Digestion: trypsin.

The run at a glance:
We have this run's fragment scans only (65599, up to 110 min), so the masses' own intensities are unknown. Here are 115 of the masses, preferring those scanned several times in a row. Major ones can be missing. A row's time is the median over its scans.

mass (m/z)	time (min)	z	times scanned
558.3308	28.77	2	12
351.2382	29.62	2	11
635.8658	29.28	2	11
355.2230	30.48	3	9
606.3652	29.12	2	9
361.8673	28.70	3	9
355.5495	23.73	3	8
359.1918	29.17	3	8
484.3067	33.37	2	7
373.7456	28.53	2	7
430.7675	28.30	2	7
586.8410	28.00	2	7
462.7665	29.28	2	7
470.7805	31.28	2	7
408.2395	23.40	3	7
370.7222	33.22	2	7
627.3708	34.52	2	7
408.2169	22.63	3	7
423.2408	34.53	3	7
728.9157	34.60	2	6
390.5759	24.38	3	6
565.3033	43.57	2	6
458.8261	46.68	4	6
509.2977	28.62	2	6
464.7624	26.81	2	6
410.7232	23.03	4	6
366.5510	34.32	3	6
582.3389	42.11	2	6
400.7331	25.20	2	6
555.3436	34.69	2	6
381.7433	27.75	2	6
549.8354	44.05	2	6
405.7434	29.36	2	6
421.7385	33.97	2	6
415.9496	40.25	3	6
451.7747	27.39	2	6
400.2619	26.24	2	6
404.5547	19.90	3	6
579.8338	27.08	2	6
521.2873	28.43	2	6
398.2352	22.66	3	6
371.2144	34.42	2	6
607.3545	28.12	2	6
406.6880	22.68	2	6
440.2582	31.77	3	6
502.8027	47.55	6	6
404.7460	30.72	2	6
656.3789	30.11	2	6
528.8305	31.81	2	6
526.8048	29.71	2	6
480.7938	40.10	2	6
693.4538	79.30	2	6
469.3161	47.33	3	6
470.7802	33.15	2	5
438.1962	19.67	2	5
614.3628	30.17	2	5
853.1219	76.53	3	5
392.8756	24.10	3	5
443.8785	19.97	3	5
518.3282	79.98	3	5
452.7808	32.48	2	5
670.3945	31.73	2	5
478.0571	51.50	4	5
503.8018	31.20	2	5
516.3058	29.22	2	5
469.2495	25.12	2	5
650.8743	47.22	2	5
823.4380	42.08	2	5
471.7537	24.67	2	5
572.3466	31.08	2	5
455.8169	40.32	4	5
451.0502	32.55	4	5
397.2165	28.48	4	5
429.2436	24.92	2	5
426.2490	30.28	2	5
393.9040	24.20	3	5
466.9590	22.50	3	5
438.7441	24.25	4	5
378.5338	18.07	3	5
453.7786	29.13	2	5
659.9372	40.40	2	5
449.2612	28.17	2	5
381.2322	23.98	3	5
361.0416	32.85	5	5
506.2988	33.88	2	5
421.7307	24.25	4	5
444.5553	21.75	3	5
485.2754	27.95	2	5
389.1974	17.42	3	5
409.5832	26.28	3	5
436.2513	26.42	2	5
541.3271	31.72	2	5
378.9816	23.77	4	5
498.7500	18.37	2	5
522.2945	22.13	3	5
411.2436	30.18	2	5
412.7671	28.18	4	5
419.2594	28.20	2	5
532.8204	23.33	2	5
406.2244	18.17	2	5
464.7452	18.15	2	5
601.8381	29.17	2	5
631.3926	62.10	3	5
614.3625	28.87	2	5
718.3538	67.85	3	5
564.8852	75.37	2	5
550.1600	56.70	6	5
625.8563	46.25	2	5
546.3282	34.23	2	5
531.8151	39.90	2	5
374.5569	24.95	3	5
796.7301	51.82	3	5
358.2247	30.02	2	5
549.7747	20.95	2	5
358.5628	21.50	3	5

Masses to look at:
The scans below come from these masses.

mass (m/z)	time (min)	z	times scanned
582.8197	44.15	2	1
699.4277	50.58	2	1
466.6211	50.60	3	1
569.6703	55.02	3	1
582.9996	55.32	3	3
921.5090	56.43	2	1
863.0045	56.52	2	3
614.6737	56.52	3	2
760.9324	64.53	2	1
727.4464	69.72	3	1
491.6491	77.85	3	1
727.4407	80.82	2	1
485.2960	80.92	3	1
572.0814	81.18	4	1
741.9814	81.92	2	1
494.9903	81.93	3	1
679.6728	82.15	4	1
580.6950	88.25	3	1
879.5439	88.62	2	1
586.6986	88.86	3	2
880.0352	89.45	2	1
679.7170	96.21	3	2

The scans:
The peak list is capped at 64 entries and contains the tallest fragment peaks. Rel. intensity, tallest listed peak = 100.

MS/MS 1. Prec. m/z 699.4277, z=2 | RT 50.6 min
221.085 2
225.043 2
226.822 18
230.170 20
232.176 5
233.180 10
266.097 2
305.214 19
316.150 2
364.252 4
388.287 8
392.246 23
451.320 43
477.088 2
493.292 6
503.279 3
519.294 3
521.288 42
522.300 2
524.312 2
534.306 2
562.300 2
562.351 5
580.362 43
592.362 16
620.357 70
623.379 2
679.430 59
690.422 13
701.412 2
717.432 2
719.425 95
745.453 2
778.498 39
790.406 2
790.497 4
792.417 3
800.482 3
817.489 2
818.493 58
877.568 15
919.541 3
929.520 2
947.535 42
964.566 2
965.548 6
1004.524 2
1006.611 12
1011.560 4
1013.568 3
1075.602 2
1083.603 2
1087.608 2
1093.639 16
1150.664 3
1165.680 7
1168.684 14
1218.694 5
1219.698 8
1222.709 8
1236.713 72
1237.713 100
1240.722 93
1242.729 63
Peak assignments:
451.320 y1 +K(tmtpro)
580.362 y2 +E
679.430 y3 +V
778.498 y4 +V
877.568 y5 +V
1006.611 y6 +E
392.246 b1 +(tmtpro)-S
521.288 b2 +E
620.357 b3 +V
719.425 b4 +V
818.493 b5 +V
947.535 b6 +E
562.351 y2-H2O
503.279 b2-H2O
701.412 b4-H2O
800.482 b5-H2O
929.520 b6-H2O
364.252 a1
493.292 a2
592.362 a3
790.497 a5
919.541 a6
690.422 prec-H2O^2+
305.214 cleaved tag
Possible identities: {"(tmtpro)-SEVVVEK(tmtpro)": 0.99}

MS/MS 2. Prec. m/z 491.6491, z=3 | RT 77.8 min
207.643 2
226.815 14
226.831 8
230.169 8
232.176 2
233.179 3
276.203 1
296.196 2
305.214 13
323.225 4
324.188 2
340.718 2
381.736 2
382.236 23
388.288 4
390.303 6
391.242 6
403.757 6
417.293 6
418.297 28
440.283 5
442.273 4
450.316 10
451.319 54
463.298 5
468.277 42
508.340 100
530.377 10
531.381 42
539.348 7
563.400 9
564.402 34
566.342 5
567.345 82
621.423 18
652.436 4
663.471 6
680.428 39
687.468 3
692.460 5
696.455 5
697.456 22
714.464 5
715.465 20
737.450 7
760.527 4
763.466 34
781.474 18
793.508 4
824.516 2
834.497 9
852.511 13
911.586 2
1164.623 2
Peak assignments:
451.319 y1 +K(tmtpro)
508.340 y2 +G
621.423 y3 +L
692.460 y4 +A
793.508 y5 +T
468.277 b1 +(tmtpro)-Y
567.345 b2 +V
680.428 b3 +L
781.474 b4 +T
852.511 b5 +A
763.466 b4-H2O
834.497 b5-H2O
440.283 a1
539.348 a2
652.436 a3
824.516 a5
305.214 cleaved tag
Possible identities: {"(tmtpro)-YVLTALGK(tmtpro)": 0.99}

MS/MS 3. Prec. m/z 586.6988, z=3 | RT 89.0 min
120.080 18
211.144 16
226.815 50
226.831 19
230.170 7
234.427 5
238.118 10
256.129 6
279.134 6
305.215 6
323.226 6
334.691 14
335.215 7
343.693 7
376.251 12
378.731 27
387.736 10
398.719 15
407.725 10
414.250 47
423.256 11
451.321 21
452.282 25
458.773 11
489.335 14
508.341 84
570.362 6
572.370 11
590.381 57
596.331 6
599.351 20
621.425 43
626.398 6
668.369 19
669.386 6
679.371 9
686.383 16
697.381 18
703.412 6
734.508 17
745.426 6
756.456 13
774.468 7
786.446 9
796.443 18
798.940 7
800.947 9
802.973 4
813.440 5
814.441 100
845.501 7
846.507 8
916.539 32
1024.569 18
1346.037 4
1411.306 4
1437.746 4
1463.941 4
Peak assignments:
451.321 y1 +K(tmtpro)
508.341 y2 +G
621.425 y3 +L
734.508 y4 +L
452.282 b1 +(tmtpro)-F
599.351 b2 +F
686.383 b3 +S
814.441 b4 +Q
1024.569 b6 +PL
668.369 b3-H2O
786.446 a4
211.144 int PL
120.080 imm(F)
305.215 cleaved tag
Possible identities: {"(tmtpro)-FFSQPLLLGK(tmtpro)": 0.99}

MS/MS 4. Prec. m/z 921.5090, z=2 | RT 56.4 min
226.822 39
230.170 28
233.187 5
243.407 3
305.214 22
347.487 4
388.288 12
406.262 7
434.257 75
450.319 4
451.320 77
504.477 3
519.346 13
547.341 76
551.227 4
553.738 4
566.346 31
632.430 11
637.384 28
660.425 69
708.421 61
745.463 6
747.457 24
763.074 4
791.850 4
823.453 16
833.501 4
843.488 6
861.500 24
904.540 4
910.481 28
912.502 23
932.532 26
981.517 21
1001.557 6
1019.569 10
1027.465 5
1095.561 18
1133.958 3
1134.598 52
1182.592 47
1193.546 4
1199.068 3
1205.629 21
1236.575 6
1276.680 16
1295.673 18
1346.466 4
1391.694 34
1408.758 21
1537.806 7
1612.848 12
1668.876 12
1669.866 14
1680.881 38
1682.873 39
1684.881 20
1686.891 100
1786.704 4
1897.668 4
Peak assignments:
451.320 y1 +K(tmtpro)
566.346 y2 +D
637.384 y3 +A
708.421 y4 +A
823.453 y5 +D
910.481 y6 +S
981.517 y7 +A
1095.561 y8 +N
1182.592 y9 +S
1295.673 y10 +I
1408.758 y11 +L
434.257 b1 +(tmtpro)-E
547.341 b2 +L
660.425 b3 +I
747.457 b4 +S
861.500 b5 +N
932.532 b6 +A
1019.569 b7 +S
1134.598 b8 +D
1205.629 b9 +A
1276.680 b10 +A
1391.694 b11 +D
843.488 b5-H2O
1001.557 b7-H2O
406.262 a1
519.346 a2
632.430 a3
833.501 a5
904.540 a6
912.502 prec-H2O^2+
305.214 cleaved tag
Possible identities: {"(tmtpro)-ELISNASDAADK(tmtpro)": 0.99}

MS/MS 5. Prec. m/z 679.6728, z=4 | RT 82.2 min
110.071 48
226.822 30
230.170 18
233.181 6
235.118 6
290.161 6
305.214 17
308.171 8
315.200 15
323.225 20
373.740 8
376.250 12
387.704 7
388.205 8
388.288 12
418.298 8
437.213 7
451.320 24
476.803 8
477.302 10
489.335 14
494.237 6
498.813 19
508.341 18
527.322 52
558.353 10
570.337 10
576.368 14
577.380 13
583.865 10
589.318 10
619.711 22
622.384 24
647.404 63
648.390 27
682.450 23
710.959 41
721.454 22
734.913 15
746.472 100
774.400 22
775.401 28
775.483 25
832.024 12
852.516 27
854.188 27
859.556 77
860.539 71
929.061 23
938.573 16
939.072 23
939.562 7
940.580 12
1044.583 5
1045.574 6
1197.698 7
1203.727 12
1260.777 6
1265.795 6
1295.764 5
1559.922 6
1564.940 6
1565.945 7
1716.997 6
Peak assignments:
451.320 y1 +K(tmtpro)
508.341 y2 +G
622.384 y3 +N
721.454 y4 +V
577.380 y5^2+ +K(tmtpro)
682.450 y7^2+ +PI
710.959 y8^2+ +G
775.483 y9^2+ +E
832.024 y10^2+ +L
860.539 y11^2+ +G
929.061 y12^2+ +H
619.711 y12^3+
376.250 b1 +(tmtpro)-A
489.335 b2 +I
576.368 b3 +S
647.404 b4 +A
746.472 b5 +V
859.556 b6 +I
498.813 b7^2+ +H
527.322 b8^2+ +G
583.865 b9^2+ +L
1295.764 b10 +E
648.390 b10^2+
558.353 b3-H2O
308.171 int IHG
437.213 int HGLE
110.071 imm(H)
305.214 cleaved tag
Possible identities: {"(tmtpro)-AISAVIHGLEGPIK(tmtpro)VNGK(tmtpro)": 0.99}

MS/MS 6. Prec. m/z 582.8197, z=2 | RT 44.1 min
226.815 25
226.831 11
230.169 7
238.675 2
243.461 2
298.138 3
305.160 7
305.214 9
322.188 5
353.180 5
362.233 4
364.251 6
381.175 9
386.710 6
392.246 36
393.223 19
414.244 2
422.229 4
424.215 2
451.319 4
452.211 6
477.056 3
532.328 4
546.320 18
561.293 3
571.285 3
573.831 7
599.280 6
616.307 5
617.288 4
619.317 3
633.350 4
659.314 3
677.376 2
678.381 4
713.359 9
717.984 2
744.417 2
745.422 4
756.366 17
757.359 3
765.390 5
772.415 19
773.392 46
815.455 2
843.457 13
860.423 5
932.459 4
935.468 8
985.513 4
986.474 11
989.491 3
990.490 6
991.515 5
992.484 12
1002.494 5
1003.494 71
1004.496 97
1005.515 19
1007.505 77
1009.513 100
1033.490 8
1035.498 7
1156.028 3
Peak assignments:
322.188 y2 +FR
393.223 y3 +A
619.317 y5 +PE
773.392 y7 +PG
392.246 b1 +(tmtpro)-S
546.320 b3 +PG
772.415 b5 +PE
843.457 b6 +A
305.160 y2-NH3
659.314 y6-NH3
756.366 y7-NH3
364.251 a1
744.417 a5
815.455 a6
298.138 int PEA
381.175 int PGPE
452.211 int PGPEA
599.280 int PGPEAF
305.214 cleaved tag
Possible identities: {"(tmtpro)-SPGPEAFR": 0.90}

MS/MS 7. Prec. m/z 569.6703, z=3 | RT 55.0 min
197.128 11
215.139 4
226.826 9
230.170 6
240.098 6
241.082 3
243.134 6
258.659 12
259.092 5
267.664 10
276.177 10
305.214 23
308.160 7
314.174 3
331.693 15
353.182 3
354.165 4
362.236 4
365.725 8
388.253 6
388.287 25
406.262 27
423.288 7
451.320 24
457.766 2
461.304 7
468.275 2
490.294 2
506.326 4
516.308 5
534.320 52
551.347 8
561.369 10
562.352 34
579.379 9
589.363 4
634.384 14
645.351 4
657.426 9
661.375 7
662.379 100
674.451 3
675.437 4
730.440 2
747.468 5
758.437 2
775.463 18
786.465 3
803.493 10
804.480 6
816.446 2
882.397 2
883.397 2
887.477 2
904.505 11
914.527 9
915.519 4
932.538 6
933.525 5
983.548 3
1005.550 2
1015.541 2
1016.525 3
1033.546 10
Peak assignments: no ion series assigned
Possible identities: no peptide assigned

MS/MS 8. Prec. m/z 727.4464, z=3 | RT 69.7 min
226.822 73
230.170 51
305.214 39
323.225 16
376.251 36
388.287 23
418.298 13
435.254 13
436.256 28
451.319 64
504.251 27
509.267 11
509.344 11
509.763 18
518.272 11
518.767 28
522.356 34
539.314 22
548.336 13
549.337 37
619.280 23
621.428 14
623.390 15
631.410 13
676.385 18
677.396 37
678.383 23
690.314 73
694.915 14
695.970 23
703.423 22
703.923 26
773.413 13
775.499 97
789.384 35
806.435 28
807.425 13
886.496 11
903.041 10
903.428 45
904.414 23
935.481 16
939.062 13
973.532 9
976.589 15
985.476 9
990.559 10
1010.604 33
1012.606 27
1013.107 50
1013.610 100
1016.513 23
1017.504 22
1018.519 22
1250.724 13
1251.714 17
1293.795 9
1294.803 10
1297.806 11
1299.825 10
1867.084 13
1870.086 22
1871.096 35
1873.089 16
Peak assignments:
451.319 y1 +K(tmtpro)
522.356 y2 +A
621.428 y3 +V
775.499 y5 +PG
903.041 y11^2+
376.251 b1 +(tmtpro)-A
539.314 b2 +Y
773.413 b4 +FS
886.496 b5 +L
973.532 b6 +S
703.423 b7^2+ +K(tmtpro)
305.214 cleaved tag
703.923 b7^2+ M+1
Possible identities: {"(tmtpro)-AYFSLSK(tmtpro)PGVAK(tmtpro)": 0.99}

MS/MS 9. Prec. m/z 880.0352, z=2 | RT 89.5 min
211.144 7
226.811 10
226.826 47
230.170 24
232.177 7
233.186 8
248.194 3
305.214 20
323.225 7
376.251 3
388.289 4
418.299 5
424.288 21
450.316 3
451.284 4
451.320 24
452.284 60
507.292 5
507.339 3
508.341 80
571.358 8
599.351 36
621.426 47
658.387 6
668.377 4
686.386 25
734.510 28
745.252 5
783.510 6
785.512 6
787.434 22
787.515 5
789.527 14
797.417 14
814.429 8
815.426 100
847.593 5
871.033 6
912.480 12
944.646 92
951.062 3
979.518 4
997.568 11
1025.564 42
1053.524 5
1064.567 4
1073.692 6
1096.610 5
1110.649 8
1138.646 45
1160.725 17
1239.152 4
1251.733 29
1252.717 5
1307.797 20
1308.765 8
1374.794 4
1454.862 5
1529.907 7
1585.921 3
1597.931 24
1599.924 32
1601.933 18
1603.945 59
Compared with scan 3, this peptide measures about 0.98 Da heavier. Recurring here: scan 3's b1, b2, b3, y1, y2, y3 and y4. Moved by the same mass: that scan's b4 to 815.426, b6 to 1025.564.
Peak assignments:
451.320 y1 +K(tmtpro)
508.341 y2 +G
621.426 y3 +L
734.510 y4 +L
847.593 y5 +L
944.646 y6 +P
1073.692 y7 +Q(deam)
1160.725 y8 +S
1307.797 y9 +F
452.284 b1 +(tmtpro)-F
599.351 b2 +F
686.386 b3 +S
815.426 b4 +Q(deam)
912.480 b5 +P
1025.564 b6 +L
1138.646 b7 +L
1251.733 b8 +L
1308.765 b9 +G
668.377 b3-H2O
797.417 b4-H2O
424.288 a1
571.358 a2
658.387 a3
787.434 a4
997.568 a6
1110.649 a7
871.033 prec-H2O^2+
211.144 int PL
305.214 cleaved tag
Possible identities: {"(tmtpro)-FFSQ(deam)PLLLGK(tmtpro)": 0.99}

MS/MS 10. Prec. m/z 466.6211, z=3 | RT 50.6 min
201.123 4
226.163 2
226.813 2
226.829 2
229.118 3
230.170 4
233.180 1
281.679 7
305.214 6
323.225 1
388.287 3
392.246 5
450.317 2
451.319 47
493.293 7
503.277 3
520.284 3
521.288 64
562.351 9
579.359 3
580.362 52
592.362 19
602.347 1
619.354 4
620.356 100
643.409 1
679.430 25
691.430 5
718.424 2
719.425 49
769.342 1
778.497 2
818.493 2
Same neutral mass as scan 1, in a different charge state and at about the same time. The peaks in common include that scan's b2, b3, b4, b5, y1, y2, y3 and y4.
Peak assignments:
451.319 y1 +K(tmtpro)
226.163 y1^2+
580.362 y2 +E
679.430 y3 +V
778.497 y4 +V
392.246 b1 +(tmtpro)-S
521.288 b2 +E
620.356 b3 +V
719.425 b4 +V
818.493 b5 +V
562.351 y2-H2O
281.679 y2-H2O^2+
503.277 b2-H2O
602.347 b3-H2O
493.293 a2
592.362 a3
691.430 a4
201.123 int EV-CO
229.118 int EV
305.214 cleaved tag
Possible identities: {"(tmtpro)-SEVVVEK(tmtpro)": 0.99}

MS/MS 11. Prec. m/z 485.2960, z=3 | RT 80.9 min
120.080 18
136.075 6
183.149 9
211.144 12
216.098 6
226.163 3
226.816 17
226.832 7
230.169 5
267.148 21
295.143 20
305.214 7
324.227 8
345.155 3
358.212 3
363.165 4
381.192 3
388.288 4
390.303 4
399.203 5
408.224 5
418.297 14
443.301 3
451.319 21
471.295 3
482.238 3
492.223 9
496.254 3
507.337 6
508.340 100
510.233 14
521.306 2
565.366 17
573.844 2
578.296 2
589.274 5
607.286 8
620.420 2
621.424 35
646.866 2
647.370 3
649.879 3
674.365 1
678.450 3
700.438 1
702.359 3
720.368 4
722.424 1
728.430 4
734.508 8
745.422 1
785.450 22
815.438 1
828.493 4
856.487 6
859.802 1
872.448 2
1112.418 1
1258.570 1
Against scan 3, this peptide measures about 304.21 Da lighter. Recurring here: scan 3's y1, y2, y3 and y4. Shifted by that mass: scan 3's b2 to 295.143, b4 to 510.233, b6 to 720.368.
Peak assignments:
451.319 y1 +K(tmtpro)
226.163 y1^2+
508.340 y2 +G
621.424 y3 +L
734.508 y4 +L
295.143 b2 +FF
510.233 b4 +SQ
607.286 b5 +P
720.368 b6 +L
492.223 b4-H2O
589.274 b5-H2O
702.359 b6-H2O
815.438 b7-H2O
267.148 a2
482.238 a4
183.149 int PL-CO
211.144 int PL
216.098 int SQ
324.227 int PLL
345.155 int FSQ-H2O
363.165 int FSQ
120.080 imm(F)
305.214 cleaved tag
Possible identities: {"FFSQPLLLGK(tmtpro)": 0.99}

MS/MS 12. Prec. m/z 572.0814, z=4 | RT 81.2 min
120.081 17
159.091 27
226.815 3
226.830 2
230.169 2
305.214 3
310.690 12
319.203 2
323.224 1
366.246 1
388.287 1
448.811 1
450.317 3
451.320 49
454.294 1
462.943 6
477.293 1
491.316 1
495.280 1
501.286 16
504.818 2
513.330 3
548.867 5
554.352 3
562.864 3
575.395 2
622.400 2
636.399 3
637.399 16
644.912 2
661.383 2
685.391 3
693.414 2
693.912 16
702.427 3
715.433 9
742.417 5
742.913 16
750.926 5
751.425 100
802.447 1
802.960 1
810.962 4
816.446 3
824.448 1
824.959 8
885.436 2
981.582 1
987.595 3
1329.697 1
Peak assignments:
451.320 y1 +K(tmtpro)
637.399 y2 +W
319.203 y2^2+
513.330 b6^2+
562.864 b7^2+ +V
636.399 b8^2+ +F
693.912 b9^2+ +D
462.943 b9^3+
751.425 b10^2+ +D
501.286 b10^3+
824.959 b11^2+ +F
310.690 y2-NH3^2+
454.294 b5-NH3^2+
504.818 b6-NH3^2+
554.352 b7-NH3^2+
742.417 b10-H2O^2+
742.913 b10-NH3^2+
816.446 b11-NH3^2+
120.081 imm(F)
159.091 imm(W)
305.214 cleaved tag
Possible identities: {"(tmtpro)-RRPPITVFDDFWK(tmtpro)": 0.99}

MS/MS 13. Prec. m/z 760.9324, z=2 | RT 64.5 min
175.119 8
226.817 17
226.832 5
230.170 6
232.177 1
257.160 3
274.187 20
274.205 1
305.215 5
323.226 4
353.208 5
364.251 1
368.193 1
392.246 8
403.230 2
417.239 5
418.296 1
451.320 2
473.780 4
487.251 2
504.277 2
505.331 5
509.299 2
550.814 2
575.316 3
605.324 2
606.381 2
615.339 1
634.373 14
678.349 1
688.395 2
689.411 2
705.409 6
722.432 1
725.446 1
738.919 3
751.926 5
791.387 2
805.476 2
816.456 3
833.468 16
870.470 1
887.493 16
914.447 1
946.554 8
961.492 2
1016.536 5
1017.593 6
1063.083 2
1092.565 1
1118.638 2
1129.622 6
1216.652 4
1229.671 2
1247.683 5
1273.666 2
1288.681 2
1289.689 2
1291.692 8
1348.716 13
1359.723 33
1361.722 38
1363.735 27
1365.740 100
Peak assignments:
175.119 y1 +R
274.187 y2 +V
403.230 y3 +E
504.277 y4 +T
575.316 y5 +A
688.395 y6 +L
816.456 y7 +Q
887.493 y8 +A
1016.536 y9 +E
1129.622 y10 +L
392.246 b1 +(tmtpro)-S
505.331 b2 +L
634.373 b3 +E
705.409 b4 +A
833.468 b5 +Q
946.554 b6 +L
1017.593 b7 +A
1118.638 b8 +T
1247.683 b9 +E
257.160 y2-NH3
487.251 y4-NH3
870.470 y8-NH3
1229.671 b9-H2O
364.251 a1
606.381 a3
805.476 a5
751.926 prec-H2O^2+
305.215 cleaved tag
Possible identities: {"(tmtpro)-SLEAQLATEVR": 0.99}

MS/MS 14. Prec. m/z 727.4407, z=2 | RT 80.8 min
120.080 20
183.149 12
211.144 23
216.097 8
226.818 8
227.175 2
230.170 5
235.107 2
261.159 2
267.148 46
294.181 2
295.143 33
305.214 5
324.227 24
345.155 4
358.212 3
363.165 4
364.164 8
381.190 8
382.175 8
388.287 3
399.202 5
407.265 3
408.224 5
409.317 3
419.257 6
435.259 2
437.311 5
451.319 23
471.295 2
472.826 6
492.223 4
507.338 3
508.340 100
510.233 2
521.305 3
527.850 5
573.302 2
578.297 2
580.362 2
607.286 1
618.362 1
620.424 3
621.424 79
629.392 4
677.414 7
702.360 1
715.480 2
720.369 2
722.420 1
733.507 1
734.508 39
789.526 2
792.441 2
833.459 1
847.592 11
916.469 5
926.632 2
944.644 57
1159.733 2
Same neutral mass as scan 11, at another charge and at about the same time. The peaks in common include that scan's b2, b4, b5, b6, y1, y2, y3 and y4.
Peak assignments:
451.319 y1 +K(tmtpro)
508.340 y2 +G
621.424 y3 +L
734.508 y4 +L
847.592 y5 +L
944.644 y6 +P
472.826 y6^2+
1159.733 y8 +SQ
295.143 b2 +FF
382.175 b3 +S
510.233 b4 +Q
607.286 b5 +P
720.369 b6 +L
833.459 b7 +L
364.164 b3-H2O
492.223 b4-H2O
702.360 b6-H2O
267.148 a2
183.149 int PL-CO
211.144 int PL
216.097 int SQ
227.175 int LL
235.107 int FS
324.227 int PLL
345.155 int FSQ-H2O
363.165 int FSQ
437.311 int PLLL
120.080 imm(F)
305.214 cleaved tag
Possible identities: {"FFSQPLLLGK(tmtpro)": 0.99}

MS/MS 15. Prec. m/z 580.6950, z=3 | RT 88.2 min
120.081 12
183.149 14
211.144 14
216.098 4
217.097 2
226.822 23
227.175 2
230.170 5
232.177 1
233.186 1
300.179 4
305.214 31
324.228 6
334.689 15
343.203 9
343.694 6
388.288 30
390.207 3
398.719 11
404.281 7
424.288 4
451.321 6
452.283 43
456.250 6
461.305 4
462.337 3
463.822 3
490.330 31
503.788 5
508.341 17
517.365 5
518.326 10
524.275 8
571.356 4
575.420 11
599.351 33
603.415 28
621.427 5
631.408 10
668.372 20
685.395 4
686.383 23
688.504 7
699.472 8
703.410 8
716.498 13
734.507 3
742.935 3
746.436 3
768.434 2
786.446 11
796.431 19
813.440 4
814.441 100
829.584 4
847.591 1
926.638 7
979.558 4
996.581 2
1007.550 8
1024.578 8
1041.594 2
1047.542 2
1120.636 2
Peak assignments: no ion series assigned
Possible identities: unidentified

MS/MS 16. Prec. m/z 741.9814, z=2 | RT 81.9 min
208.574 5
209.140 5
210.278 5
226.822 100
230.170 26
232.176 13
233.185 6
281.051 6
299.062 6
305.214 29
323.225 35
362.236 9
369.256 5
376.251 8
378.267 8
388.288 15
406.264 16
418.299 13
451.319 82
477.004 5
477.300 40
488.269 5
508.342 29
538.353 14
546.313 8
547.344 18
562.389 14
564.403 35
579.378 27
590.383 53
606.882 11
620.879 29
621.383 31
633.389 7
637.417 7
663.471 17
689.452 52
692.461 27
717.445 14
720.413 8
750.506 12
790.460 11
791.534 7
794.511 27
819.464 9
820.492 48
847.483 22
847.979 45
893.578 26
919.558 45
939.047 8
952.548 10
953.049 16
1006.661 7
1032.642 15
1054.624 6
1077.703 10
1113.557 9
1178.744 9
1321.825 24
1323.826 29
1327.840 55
Peak assignments:
451.319 y1 +K(tmtpro)
564.403 y2 +L
663.471 y3 +V
794.511 y4 +M
893.578 y5 +V
1006.661 y6 +I
1077.703 y7 +A
406.264 b1 +(tmtpro)-T
477.300 b2 +A
590.383 b3 +I
689.452 b4 +V
820.492 b5 +M
919.558 b6 +V
1032.642 b7 +L
378.267 a1
562.389 a3
305.214 cleaved tag
Possible identities: {"(tmtpro)-TAIVMVLK(tmtpro)": 0.99}

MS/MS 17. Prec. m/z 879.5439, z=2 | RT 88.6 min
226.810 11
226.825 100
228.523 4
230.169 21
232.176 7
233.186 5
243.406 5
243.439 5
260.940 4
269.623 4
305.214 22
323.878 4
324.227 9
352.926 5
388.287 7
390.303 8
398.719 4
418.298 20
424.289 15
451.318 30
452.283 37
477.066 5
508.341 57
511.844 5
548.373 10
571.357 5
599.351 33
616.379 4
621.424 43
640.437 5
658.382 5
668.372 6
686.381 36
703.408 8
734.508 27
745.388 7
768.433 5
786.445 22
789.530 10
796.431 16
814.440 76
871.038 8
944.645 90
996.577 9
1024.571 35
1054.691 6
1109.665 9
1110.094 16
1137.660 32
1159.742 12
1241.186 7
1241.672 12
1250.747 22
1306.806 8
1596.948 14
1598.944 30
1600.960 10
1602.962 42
The same neutral mass as scan 3, in a different charge state and at about the same time. Recurring here: that scan's b2, b3, b4, b6, y1, y2, y3 and y4.
Peak assignments:
451.318 y1 +K(tmtpro)
508.341 y2 +G
621.424 y3 +L
734.508 y4 +L
944.645 y6 +PL
1159.742 y8 +SQ
1306.806 y9 +F
452.283 b1 +(tmtpro)-F
599.351 b2 +F
686.381 b3 +S
814.440 b4 +Q
1024.571 b6 +PL
1137.660 b7 +L
1250.747 b8 +L
668.372 b3-H2O
796.431 b4-H2O
424.289 a1
571.357 a2
658.382 a3
786.445 a4
996.577 a6
1109.665 a7
871.038 prec-NH3^2+
324.227 int PLL
305.214 cleaved tag
Possible identities: {"(tmtpro)-FFSQPLLLGK(tmtpro)": 0.99}

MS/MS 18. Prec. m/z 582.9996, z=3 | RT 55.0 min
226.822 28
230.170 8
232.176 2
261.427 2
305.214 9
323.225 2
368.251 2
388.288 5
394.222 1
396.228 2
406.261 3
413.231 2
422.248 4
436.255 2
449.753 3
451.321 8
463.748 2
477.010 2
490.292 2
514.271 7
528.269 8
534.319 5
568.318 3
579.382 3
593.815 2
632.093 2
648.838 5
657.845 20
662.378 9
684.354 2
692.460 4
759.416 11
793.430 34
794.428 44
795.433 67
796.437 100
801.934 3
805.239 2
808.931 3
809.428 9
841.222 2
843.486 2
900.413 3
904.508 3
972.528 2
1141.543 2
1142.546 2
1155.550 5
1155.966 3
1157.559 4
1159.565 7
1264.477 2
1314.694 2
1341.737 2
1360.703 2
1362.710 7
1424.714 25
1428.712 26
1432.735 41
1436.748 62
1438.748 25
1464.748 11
Peak assignments:
451.321 y1 +K(tmtpro)
579.382 y2 +Q
692.460 y3 +L
843.486 y4 +E(na)
422.248 y4^2+
972.528 y5 +E
1341.737 y8 +QQI
406.261 b1 +(tmtpro)-T
534.319 b2 +Q
662.378 b3 +Q
904.508 b5 +IE
305.214 cleaved tag
Possible identities: {"(tmtpro)-TQQIEELQK(tmtpro) with a sodium ion in place of a proton (+21.982 Da); the site is not settled": 0.40}

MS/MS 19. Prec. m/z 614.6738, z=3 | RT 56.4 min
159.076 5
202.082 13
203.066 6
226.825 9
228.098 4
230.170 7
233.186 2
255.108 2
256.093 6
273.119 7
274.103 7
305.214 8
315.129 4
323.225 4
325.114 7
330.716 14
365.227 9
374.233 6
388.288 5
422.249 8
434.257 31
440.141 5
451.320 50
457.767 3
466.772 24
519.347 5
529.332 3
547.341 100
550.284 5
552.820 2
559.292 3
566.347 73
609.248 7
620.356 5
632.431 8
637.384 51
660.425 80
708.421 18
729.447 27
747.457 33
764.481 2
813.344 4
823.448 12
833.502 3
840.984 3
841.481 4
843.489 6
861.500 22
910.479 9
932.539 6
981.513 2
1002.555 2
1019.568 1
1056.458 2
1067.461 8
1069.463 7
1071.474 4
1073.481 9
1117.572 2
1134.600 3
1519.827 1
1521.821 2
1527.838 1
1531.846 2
Same neutral mass as scan 4, in a different charge state and at about the same time. Shared peaks include scan 4's b8, y1, y2, y3, y4, y5, y6 and y7.
Peak assignments:
451.320 y1 +K(tmtpro)
566.347 y2 +D
637.384 y3 +A
708.421 y4 +A
823.448 y5 +D
910.479 y6 +S
981.513 y7 +A
434.257 b1 +(tmtpro)-E
547.341 b2 +L
660.425 b3 +I
747.457 b4 +S
861.500 b5 +N
932.539 b6 +A
1019.568 b7 +S
1134.600 b8 +D
620.356 y3-NH3
529.332 b2-H2O
729.447 b4-H2O
843.489 b5-H2O
1117.572 b8-NH3
519.347 a2
632.431 a3
833.502 a5
159.076 int AS
202.082 int SN
203.066 int SD
255.108 int SNA-H2O
256.093 int ASD-H2O
273.119 int SNA
274.103 int ASD
305.214 cleaved tag
Possible identities: {"(tmtpro)-ELISNASDAADK(tmtpro)": 0.99}

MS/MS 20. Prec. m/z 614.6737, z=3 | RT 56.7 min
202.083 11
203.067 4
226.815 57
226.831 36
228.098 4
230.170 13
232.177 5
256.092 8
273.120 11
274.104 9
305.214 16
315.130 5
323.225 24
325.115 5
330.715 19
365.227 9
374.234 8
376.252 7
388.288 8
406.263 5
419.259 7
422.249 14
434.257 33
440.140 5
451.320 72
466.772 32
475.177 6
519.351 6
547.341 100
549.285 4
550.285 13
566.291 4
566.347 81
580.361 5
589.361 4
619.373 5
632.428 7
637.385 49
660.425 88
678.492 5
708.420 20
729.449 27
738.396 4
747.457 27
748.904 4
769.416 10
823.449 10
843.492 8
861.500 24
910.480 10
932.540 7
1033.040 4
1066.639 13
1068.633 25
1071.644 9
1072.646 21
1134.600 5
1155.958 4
Same precursor as scan 19 and at about the same time. Recurring here: scan 19's b6, b8, y1, y2, y3, y4, y5 and y6.
Peak assignments:
451.320 y1 +K(tmtpro)
566.347 y2 +D
637.385 y3 +A
708.420 y4 +A
823.449 y5 +D
910.480 y6 +S
434.257 b1 +(tmtpro)-E
547.341 b2 +L
660.425 b3 +I
747.457 b4 +S
861.500 b5 +N
932.540 b6 +A
1134.600 b8 +SD
619.373 y3-H2O
729.449 b4-H2O
843.492 b5-H2O
406.263 a1
519.351 a2
632.428 a3
202.083 int SN
203.067 int SD
256.092 int ASD-H2O
273.120 int SNA
274.104 int ASD
305.214 cleaved tag
Possible identities: {"(tmtpro)-ELISNASDAADK(tmtpro)": 0.99}

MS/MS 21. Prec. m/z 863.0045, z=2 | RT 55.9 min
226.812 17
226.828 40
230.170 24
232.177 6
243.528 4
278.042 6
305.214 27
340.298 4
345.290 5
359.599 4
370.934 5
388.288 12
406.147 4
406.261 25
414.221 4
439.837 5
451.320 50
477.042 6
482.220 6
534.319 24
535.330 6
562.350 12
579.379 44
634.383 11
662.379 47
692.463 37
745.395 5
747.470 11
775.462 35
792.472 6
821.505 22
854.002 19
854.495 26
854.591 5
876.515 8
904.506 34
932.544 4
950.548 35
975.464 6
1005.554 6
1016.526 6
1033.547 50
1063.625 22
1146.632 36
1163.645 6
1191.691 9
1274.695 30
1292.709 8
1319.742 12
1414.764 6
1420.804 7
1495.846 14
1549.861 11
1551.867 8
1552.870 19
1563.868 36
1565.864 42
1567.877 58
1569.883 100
Peak assignments:
451.320 y1 +K(tmtpro)
579.379 y2 +Q
692.463 y3 +L
821.505 y4 +E
950.548 y5 +E
1063.625 y6 +I
1191.691 y7 +Q
1319.742 y8 +Q
406.261 b1 +(tmtpro)-T
534.319 b2 +Q
662.379 b3 +Q
775.462 b4 +I
904.506 b5 +E
1033.547 b6 +E
1146.632 b7 +L
1274.695 b8 +Q
562.350 y2-NH3
932.544 y5-H2O
1016.526 b6-NH3
634.383 a3
747.470 a4
876.515 a5
1005.554 a6
854.002 prec-H2O^2+
854.495 prec-NH3^2+
305.214 cleaved tag
Possible identities: {"(tmtpro)-TQQIEELQK(tmtpro)": 0.99}

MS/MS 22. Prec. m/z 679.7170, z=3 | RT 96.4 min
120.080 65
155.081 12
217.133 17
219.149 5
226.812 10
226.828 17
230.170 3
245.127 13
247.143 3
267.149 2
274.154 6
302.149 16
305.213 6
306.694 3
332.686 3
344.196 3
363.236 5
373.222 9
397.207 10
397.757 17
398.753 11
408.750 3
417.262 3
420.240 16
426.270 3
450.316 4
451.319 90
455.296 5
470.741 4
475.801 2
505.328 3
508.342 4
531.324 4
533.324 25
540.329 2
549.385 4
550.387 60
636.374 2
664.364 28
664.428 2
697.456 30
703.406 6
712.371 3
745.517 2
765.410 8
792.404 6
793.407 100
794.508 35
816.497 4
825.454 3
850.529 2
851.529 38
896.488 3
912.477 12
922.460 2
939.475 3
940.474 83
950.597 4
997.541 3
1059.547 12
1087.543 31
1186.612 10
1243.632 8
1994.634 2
Peak assignments:
451.319 y1 +K(tmtpro)
550.387 y2 +V
697.456 y3 +F
794.508 y4 +P
397.757 y4^2+
851.529 y5 +G
426.270 y5^2+
950.597 y6 +V
475.801 y6^2+
420.240 b1 +(tmtpro)-D
533.324 b2 +I
664.364 b3 +M
793.407 b4 +E
940.474 b5 +F
1087.543 b6 +F
1186.612 b7 +V
1243.632 b8 +G
922.460 b5-H2O
505.328 a2
636.374 a3
765.410 a4
912.477 a5
1059.547 a6
155.081 int GP
217.133 int PF-CO
219.149 int FV-CO
245.127 int PF
247.143 int FV
302.149 int GPF
344.196 int PFV
120.080 imm(F)
305.213 cleaved tag
Possible identities: {"(tmtpro)-DIMEFFVGPFVK(tmtpro)": 0.99}
Probably co-isolated: (tmtpro)-GMPILLLTALGTIEHR [z=3] - b4 703.406, y6 712.371, b5 816.497, y7 825.454, y8 896.488, y9 997.541

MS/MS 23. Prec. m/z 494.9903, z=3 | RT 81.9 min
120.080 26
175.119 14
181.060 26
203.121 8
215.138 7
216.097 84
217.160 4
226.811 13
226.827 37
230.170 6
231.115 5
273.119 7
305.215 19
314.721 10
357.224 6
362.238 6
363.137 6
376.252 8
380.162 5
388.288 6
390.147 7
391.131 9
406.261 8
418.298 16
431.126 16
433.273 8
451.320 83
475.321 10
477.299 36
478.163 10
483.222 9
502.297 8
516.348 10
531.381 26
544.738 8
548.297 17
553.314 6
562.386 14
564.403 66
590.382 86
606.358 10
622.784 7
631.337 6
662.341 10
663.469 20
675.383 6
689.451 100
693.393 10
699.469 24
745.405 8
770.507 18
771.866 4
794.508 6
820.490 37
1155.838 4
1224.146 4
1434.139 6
The same neutral mass as scan 16, in a different charge state and at about the same time. Shared peaks include scan 16's b2, b3, b4, b5, y1, y2, y3 and y4.
Peak assignments:
451.320 y1 +K(tmtpro)
564.403 y2 +L
663.469 y3 +V
794.508 y4 +M
406.261 b1 +(tmtpro)-T
477.299 b2 +A
590.382 b3 +I
689.451 b4 +V
820.490 b5 +M
562.386 a3
203.121 int VM-CO
231.115 int VM
305.215 cleaved tag
Possible identities: {"(tmtpro)-TAIVMVLK(tmtpro)": 0.99}

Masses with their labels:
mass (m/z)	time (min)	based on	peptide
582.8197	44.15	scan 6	(tmtpro)-SPGPEAFR
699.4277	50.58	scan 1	(tmtpro)-SEVVVEK(tmtpro)
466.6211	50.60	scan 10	(tmtpro)-SEVVVEK(tmtpro)
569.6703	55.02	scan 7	unlabelled
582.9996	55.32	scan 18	(tmtpro)-TQQIEELQK(tmtpro) + a sodium ion in place of a proton (+21.982 Da) (site open) (only a guess)
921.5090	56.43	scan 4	(tmtpro)-ELISNASDAADK(tmtpro)
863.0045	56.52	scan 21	(tmtpro)-TQQIEELQK(tmtpro)
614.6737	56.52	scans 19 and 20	(tmtpro)-ELISNASDAADK(tmtpro)
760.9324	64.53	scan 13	(tmtpro)-SLEAQLATEVR
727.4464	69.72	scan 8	(tmtpro)-AYFSLSK(tmtpro)PGVAK(tmtpro)
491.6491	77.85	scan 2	(tmtpro)-YVLTALGK(tmtpro)
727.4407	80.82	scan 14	FFSQPLLLGK(tmtpro)
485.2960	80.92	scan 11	FFSQPLLLGK(tmtpro)
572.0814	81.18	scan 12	(tmtpro)-RRPPITVFDDFWK(tmtpro)
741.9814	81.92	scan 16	(tmtpro)-TAIVMVLK(tmtpro)
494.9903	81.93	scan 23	(tmtpro)-TAIVMVLK(tmtpro)
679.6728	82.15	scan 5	(tmtpro)-AISAVIHGLEGPIK(tmtpro)VNGK(tmtpro)
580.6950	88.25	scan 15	unlabelled
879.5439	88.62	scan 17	(tmtpro)-FFSQPLLLGK(tmtpro)
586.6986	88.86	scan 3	(tmtpro)-FFSQPLLLGK(tmtpro)
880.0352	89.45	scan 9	(tmtpro)-FFSQ(deam)PLLLGK(tmtpro)
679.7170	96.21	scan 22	(tmtpro)-DIMEFFVGPFVK(tmtpro)